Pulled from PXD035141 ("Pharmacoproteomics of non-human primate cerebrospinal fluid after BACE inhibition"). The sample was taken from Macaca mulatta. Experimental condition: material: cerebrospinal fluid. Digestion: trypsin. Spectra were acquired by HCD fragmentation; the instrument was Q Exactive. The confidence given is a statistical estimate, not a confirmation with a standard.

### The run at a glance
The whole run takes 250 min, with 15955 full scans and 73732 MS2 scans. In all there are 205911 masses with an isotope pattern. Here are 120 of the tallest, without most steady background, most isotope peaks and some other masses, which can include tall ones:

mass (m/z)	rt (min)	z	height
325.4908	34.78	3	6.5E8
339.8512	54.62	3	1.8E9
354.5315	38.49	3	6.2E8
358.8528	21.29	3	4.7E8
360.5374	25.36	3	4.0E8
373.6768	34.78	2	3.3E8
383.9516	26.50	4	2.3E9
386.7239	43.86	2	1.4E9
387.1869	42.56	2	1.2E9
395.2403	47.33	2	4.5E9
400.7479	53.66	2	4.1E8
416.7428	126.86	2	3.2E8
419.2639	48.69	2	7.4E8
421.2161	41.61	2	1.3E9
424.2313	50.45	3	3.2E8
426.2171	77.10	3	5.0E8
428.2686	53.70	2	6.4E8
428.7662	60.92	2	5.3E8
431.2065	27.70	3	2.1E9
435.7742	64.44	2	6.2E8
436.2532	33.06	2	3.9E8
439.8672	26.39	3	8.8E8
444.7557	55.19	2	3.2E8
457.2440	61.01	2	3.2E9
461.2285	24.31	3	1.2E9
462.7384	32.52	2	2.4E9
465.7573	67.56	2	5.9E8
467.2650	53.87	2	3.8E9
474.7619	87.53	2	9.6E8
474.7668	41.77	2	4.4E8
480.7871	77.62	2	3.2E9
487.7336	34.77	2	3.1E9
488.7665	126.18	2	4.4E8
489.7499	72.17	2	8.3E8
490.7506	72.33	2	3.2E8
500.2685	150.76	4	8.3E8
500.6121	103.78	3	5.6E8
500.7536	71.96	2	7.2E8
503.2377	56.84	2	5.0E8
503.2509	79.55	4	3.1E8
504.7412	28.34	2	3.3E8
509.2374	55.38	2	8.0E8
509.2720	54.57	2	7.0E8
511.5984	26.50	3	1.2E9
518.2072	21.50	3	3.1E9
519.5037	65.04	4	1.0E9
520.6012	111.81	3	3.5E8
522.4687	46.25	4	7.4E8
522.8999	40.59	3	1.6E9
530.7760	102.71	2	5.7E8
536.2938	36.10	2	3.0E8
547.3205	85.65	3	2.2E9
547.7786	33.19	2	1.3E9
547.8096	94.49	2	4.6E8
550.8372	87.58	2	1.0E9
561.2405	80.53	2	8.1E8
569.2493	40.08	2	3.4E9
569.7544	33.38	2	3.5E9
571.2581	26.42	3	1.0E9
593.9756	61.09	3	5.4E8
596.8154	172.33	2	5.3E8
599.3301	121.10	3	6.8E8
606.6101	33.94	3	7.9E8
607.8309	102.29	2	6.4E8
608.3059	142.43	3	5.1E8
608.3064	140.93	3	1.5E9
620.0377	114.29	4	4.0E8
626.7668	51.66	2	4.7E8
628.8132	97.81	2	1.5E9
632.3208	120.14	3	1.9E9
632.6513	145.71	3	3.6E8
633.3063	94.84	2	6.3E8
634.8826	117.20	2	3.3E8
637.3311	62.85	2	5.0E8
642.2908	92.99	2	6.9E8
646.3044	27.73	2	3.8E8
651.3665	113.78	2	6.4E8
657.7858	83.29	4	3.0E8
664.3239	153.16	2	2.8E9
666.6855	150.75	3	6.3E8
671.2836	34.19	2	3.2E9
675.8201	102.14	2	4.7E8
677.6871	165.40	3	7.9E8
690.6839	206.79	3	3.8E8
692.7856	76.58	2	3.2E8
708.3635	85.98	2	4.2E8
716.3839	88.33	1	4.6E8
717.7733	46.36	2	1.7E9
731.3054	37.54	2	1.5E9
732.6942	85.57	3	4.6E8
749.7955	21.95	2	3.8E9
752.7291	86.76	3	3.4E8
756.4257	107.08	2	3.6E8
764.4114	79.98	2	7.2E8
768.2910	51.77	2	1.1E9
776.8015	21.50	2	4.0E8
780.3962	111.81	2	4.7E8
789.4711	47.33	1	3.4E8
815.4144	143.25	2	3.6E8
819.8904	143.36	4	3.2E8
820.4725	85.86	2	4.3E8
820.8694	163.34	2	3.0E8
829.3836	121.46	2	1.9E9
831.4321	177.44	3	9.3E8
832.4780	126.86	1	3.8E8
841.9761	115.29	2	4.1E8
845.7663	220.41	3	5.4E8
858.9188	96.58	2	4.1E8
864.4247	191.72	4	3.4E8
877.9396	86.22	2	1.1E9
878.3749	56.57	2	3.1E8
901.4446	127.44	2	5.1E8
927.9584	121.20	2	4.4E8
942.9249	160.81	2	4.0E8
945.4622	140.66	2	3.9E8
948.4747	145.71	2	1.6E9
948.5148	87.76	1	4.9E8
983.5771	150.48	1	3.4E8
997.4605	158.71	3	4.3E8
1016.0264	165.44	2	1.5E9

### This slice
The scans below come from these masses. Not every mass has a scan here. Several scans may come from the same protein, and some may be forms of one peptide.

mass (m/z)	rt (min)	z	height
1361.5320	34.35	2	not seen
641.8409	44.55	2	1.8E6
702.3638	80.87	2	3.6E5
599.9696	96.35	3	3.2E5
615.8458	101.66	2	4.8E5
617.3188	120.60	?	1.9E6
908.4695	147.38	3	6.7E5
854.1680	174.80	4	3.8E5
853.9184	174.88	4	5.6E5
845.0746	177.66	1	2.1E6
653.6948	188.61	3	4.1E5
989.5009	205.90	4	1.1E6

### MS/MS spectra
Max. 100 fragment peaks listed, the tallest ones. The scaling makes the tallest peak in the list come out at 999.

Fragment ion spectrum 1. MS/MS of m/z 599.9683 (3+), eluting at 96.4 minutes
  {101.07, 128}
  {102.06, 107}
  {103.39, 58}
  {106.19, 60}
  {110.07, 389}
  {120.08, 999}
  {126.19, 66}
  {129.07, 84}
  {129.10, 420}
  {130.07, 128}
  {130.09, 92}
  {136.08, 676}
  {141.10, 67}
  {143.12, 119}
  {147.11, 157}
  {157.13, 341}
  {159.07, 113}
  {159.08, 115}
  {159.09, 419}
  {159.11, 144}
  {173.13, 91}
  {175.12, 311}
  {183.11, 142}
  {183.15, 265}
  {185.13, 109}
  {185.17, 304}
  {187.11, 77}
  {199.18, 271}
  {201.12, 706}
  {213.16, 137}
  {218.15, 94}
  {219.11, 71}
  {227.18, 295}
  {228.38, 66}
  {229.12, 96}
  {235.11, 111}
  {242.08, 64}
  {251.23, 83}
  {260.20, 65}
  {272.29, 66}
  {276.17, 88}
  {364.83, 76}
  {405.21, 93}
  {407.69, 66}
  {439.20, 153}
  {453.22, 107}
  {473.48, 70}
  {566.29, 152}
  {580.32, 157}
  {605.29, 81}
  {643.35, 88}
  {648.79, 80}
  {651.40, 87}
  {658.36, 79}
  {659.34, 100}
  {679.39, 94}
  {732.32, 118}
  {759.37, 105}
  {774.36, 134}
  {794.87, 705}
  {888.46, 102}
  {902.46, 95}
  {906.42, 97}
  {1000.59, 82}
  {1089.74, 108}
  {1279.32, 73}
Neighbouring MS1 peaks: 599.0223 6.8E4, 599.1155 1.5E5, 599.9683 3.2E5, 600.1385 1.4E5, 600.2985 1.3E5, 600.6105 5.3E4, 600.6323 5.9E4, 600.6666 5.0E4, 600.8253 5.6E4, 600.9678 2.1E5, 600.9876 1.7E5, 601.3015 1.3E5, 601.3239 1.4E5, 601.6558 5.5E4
Likeliest peptide: none found

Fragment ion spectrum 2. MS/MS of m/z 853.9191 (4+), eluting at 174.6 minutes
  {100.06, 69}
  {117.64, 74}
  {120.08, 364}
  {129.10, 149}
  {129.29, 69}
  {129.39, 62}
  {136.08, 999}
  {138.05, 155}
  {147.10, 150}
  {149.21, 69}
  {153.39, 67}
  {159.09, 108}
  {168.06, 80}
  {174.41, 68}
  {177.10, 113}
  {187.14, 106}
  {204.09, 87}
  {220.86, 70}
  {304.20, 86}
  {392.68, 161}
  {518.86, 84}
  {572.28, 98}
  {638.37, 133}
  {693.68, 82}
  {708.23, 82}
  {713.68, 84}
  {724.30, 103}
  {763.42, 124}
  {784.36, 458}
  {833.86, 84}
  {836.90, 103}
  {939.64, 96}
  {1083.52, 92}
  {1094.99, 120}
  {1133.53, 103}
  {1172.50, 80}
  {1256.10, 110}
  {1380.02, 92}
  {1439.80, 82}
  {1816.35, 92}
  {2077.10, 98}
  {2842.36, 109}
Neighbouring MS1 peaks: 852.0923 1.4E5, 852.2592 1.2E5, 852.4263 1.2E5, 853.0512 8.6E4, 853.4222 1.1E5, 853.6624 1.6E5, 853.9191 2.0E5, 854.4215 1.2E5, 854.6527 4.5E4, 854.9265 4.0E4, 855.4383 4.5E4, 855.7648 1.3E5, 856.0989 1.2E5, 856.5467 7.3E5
Likeliest peptide: RVPDGLPSALEQLYMEHNNVYTVPDSYFR via the M+2 peak
Estimated probability: 45%
Not ruled out: RVPDGLPSALEQLYMEHNN[Deamidated]VYTVPDSYFR via the M+1 peak, 10%; RVPDGLPSALEQLYMEHN[Deamidated]NVYTVPDSYFR via the M+1 peak, 5%
A deamidated peptide is hard to tell from a heavier isotope of the unmodified one.
From: Fibromodulin (FMOD, F7FA56), if the peptide is right
Fragment matches (best match): [(136.08, "Y immonium"), (784.36, "y6"), (120.08, "b2-NH3++"), (392.68, "y6++"), (638.37, "b6"), (1256.10, "b22-NH3++"), (572.28, "y4")]

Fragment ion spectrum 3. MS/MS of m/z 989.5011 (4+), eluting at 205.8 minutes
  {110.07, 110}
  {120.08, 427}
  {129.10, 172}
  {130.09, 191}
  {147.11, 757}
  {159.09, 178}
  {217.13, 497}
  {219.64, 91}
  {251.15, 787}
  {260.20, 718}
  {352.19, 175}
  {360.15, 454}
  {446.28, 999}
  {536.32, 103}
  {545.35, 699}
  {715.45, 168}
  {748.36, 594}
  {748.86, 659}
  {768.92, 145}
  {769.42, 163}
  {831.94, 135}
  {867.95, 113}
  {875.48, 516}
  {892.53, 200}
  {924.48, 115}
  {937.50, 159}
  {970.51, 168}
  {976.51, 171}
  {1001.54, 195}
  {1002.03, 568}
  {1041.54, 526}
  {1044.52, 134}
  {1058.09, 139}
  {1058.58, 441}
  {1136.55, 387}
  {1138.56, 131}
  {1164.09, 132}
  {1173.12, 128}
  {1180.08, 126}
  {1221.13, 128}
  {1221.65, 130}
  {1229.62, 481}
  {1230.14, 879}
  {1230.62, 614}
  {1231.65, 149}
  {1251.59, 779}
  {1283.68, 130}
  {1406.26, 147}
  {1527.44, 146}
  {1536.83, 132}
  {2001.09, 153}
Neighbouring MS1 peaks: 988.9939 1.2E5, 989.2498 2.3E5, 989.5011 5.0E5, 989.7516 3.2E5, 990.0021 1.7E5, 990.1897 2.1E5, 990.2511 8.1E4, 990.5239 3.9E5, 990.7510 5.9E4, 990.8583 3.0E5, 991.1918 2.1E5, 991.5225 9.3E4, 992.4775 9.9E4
Likeliest peptide: LHTLAEGTFAPLTALSHLQINDNPFDC[Carbamidomethyl]TC[Carbamidomethyl]GIVWLK via the M+2 peak
Estimated probability: 90%
Not ruled out: none found
From: Immunoglobulin superfamily containing leucine-rich repeat protein (ISLR, A0A5F8AG47)
Fragment matches: [(446.28, "y3"), (251.15, "b2"), (1251.59, "y10"), (147.11, "y1"), (260.20, "y2"), (545.35, "y4"), (748.86, "y12++ M+1"), (748.36, "y12++"), (1041.54, "b10"), (875.48, "y7"), (1229.62, "b23++"), (360.15, "internal-PFD"), (120.08, "F immonium"), (1136.55, "y9"), (1001.54, "b19++"), (130.09, "y1-NH3"), (159.09, "W immonium"), (352.19, "b3"), (129.10, "y1-H2O"), (976.51, "y8"), (715.45, "y6"), (970.51, "b9"), (769.42, "b15++ M+1"), (937.50, "b18++"), (768.92, "b15++"), (1058.09, "b20++"), (1164.09, "b22-NH3++"), (1536.83, "b15"), (1221.13, "b23-NH3++"), (110.07, "H immonium"), (536.32, "b5")]

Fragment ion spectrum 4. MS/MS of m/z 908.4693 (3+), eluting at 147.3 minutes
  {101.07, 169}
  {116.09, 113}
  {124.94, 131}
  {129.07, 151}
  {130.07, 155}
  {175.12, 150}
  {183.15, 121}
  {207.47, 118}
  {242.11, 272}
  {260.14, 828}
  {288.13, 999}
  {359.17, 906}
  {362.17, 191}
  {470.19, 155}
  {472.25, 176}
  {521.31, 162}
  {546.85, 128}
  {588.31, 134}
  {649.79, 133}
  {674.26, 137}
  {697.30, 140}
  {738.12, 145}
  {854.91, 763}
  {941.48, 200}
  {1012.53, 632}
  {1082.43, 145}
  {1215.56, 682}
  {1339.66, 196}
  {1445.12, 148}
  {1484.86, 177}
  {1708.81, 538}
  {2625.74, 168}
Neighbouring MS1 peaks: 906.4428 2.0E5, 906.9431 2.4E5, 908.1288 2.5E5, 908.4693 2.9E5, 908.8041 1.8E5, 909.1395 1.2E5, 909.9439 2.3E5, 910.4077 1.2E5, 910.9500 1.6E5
Likeliest peptide: TWALATAVSIPEQDNIAC[Carbamidomethyl]TSPHVLK via the M+1 peak
Estimated probability: 90%
Not ruled out: none found
From: Immunoglobulin superfamily containing leucine-rich repeat protein (ISLR, A0A5F8AG47)
Fragment matches: [(288.13, "b2"), (359.17, "b3"), (260.14, "a2"), (854.91, "y15++"), (1012.53, "y9"), (1708.81, "y15"), (941.48, "y8"), (472.25, "b4"), (101.07, "Q immonium"), (470.19, "internal-PEQD")]

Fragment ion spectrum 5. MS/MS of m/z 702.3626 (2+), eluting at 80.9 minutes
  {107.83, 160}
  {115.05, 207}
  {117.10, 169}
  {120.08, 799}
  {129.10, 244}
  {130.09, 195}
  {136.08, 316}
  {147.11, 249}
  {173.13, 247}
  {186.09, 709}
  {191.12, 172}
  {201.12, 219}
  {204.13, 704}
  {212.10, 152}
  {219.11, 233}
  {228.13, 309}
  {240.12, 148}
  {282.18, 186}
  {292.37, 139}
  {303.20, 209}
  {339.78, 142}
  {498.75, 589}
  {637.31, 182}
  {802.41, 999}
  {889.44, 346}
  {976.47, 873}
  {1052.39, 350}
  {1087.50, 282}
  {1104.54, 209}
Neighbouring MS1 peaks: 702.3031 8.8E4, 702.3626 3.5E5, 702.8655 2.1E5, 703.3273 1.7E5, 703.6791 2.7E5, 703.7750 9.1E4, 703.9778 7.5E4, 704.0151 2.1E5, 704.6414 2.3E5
Likeliest peptide: LSVQSSPEC[Carbamidomethyl]IVGK
Estimated probability: 99%
Not ruled out: none found
From: Coagulation factor XIII A chain (F13A1, F7D3L5)
Fragment matches: [(802.41, "y7"), (976.47, "y9"), (204.13, "y2"), (889.44, "y8"), (228.13, "internal-VQ"), (1087.50, "y10-NH3"), (147.11, "y1"), (173.13, "a2"), (129.10, "y1-H2O"), (201.12, "b2"), (1104.54, "y10"), (303.20, "y3"), (130.09, "y1-NH3"), (282.18, "b3-H2O"), (637.31, "y12-NH3++")]

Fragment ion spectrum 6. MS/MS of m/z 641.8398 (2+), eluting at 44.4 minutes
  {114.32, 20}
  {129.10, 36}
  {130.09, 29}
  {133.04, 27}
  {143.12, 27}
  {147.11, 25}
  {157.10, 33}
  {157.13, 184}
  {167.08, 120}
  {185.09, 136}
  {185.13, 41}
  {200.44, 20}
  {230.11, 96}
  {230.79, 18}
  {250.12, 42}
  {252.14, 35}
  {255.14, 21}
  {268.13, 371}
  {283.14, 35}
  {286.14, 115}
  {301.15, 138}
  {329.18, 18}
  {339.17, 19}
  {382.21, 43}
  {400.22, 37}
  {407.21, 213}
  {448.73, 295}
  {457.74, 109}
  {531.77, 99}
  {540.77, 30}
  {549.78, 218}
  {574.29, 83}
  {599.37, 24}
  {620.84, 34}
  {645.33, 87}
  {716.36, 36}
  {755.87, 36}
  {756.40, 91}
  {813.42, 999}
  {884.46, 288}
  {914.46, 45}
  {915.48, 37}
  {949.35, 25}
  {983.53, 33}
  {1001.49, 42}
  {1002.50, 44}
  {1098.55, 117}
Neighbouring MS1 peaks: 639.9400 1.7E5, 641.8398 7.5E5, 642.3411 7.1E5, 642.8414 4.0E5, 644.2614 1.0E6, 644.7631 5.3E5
Likeliest peptide: ALPSTPAASSQPR
Estimated probability: 99%
Not ruled out: none found
From: Immunoglobulin superfamily containing leucine-rich repeat protein (ISLR, A0A5F8AG47)
Fragment matches: [(813.42, "y8"), (268.13, "internal-PST-H2O"), (448.73, "y9-H2O++"), (549.78, "y11++"), (407.21, "y8++"), (157.13, "a2"), (185.09, "internal-PS"), (167.08, "internal-PS-H2O"), (1098.55, "y11"), (286.14, "internal-PST"), (457.74, "y9++"), (230.11, "internal-AAS"), (645.33, "y6"), (574.29, "y5"), (914.46, "y9"), (1002.50, "y10 M+1"), (1001.49, "y10"), (185.13, "b2"), (716.36, "y7"), (157.10, "internal-PS-CO"), (540.77, "y11-H2O++"), (255.14, "y2-NH3")]

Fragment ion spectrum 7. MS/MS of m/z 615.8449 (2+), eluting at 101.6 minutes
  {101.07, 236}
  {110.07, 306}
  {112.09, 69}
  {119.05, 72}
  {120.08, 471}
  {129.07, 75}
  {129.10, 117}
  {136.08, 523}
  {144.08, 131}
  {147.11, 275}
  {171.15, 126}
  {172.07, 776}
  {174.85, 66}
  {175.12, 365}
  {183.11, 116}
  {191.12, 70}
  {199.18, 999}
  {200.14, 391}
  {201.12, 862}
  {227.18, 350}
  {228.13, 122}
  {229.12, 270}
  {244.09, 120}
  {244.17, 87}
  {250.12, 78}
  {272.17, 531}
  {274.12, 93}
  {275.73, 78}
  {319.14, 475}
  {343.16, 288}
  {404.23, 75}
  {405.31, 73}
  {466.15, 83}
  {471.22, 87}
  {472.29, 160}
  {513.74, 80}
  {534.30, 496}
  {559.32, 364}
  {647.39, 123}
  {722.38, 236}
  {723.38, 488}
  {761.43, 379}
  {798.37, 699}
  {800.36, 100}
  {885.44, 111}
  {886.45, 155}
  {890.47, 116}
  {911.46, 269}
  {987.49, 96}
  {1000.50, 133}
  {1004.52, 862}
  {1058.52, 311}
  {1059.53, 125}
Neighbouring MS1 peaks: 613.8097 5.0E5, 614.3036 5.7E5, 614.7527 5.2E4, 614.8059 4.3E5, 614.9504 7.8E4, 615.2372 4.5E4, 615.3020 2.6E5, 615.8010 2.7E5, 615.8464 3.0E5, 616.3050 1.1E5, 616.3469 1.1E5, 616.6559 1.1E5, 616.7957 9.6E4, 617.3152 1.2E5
Likeliest peptide: LLNENLYVPR
Estimated probability: 99%
Not ruled out: none found
From: Transferrin receptor protein 1 (TFRC, F6UX47)
Fragment matches: [(199.18, "a2"), (1004.52, "y8"), (272.17, "y2"), (136.08, "Y immonium"), (534.30, "y4"), (761.43, "y6"), (175.12, "y1"), (227.18, "b2"), (647.39, "y5"), (890.47, "y7"), (987.49, "y8-NH3"), (471.22, "internal-LNEN"), (112.09, "R-NH3 immonium")]

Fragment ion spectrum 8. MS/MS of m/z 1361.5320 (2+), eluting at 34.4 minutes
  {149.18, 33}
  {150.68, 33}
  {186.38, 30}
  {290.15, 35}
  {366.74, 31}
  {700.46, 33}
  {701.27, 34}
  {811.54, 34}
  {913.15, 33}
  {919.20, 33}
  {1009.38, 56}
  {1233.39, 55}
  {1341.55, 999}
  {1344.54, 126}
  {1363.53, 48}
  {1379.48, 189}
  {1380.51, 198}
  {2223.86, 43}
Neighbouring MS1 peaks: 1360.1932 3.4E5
Likeliest peptide: none found

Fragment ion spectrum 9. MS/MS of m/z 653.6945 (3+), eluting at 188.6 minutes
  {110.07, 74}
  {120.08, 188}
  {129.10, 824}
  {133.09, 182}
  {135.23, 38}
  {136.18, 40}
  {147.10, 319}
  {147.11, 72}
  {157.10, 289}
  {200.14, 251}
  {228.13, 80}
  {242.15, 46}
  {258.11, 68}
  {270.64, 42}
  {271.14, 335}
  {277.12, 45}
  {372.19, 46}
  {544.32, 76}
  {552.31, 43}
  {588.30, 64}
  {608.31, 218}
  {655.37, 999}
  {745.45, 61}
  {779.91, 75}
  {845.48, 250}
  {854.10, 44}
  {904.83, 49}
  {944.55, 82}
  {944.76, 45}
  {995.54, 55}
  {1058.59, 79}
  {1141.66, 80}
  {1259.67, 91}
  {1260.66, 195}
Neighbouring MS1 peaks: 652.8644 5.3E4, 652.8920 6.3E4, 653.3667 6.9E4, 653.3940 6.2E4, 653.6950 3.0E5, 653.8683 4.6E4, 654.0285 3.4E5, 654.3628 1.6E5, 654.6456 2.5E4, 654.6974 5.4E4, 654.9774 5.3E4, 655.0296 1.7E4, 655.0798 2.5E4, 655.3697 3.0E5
Likeliest peptide: GVNLQEFLNVTSIHLFK
Estimated probability: 90%
Not ruled out: none found
From: Coagulation factor XIII A chain (F13A1, F7D3L5)
Fragment matches: [(129.10, "a2"), (271.14, "b3"), (157.10, "b2"), (200.14, "internal-NL-CO"), (845.48, "y7"), (120.08, "F immonium"), (944.55, "y8"), (228.13, "internal-NL"), (1058.59, "y9"), (544.32, "y4"), (779.91, "y13-NH3++"), (110.07, "H immonium"), (147.11, "y1"), (242.15, "internal-LQ"), (277.12, "internal-EF")]

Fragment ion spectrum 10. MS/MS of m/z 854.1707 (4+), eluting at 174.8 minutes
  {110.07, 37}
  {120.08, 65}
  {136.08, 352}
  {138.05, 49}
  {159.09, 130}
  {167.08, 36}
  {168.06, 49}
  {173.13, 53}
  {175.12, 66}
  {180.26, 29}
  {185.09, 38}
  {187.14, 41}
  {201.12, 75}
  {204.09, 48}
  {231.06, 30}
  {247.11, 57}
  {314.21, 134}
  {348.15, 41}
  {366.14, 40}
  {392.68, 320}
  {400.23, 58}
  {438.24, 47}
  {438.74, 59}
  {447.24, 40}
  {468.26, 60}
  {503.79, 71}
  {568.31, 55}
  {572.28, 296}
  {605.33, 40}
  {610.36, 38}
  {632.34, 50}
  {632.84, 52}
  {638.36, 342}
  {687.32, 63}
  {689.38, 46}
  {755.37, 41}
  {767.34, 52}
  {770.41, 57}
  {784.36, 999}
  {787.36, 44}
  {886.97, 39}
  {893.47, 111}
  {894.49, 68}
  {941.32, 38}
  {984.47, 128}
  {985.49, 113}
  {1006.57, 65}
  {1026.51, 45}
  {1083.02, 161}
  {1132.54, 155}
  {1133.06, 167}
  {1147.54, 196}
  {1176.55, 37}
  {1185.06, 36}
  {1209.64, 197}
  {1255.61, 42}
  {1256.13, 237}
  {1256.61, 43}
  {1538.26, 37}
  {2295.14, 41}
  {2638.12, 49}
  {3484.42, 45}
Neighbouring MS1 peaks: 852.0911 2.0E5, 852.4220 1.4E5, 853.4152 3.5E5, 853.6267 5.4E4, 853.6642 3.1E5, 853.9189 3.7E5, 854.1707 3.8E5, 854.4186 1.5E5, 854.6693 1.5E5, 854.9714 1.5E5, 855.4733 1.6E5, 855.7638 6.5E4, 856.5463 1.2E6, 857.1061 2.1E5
Likeliest peptide: RVPDGLPSALEQLYMEHNNVYTVPDSYFR via the M+3 peak
Estimated probability: 95%
Not ruled out: none found
From: Fibromodulin (FMOD, F7FA56)
Fragment matches: [(784.36, "y6"), (136.08, "Y immonium"), (638.36, "b6"), (392.68, "y6++"), (572.28, "y4"), (1147.54, "y9"), (1083.02, "b19++"), (984.47, "y8"), (893.47, "b9"), (201.12, "internal-TV"), (503.79, "b10++"), (175.12, "y1"), (120.08, "b2-NH3++"), (1006.57, "b10"), (687.32, "y5"), (468.26, "b4"), (438.74, "b9-H2O++ M+1"), (770.41, "b14++"), (568.31, "b11++"), (173.13, "internal-TV-CO"), (632.84, "b12++ M+1"), (767.34, "y6-NH3"), (632.34, "b12++"), (438.24, "b9-H2O++"), (1255.61, "b22-H2O++"), (755.37, "b20+++"), (447.24, "b9++"), (610.36, "a6"), (185.09, "internal-PS"), (110.07, "H immonium"), (167.08, "internal-PS-H2O")]

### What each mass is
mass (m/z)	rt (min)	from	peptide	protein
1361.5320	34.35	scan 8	unlabelled	-
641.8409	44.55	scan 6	ALPSTPAASSQPR	ISLR
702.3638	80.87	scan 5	LSVQSSPEC[Carbamidomethyl]IVGK	F13A1
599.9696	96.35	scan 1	unlabelled	-
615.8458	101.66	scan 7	LLNENLYVPR	TFRC
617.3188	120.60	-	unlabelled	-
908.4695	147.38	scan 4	TWALATAVSIPEQDNIAC[Carbamidomethyl]TSPHVLK via the M+1 peak	ISLR
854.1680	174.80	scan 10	RVPDGLPSALEQLYMEHNNVYTVPDSYFR via the M+3 peak	FMOD
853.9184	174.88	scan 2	RVPDGLPSALEQLYMEHNNVYTVPDSYFR via the M+2 peak (only a guess)	FMOD, if the peptide is right
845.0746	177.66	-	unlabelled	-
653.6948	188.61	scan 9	GVNLQEFLNVTSIHLFK	F13A1
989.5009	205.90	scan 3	LHTLAEGTFAPLTALSHLQINDNPFDC[Carbamidomethyl]TC[Carbamidomethyl]GIVWLK via the M+2 peak	ISLR

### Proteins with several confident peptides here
- Scans 3, 4 and 6: 3 peptides of Immunoglobulin superfamily containing leucine-rich repeat protein (ISLR, A0A5F8AG47). These scans cover residues 158-217 and 291-303 of its 425 residues.
- Scans 5 and 9: 2 peptides of Coagulation factor XIII A chain (F13A1, F7D3L5). These scans cover residues 56-72 and 162-174 of its 749 residues.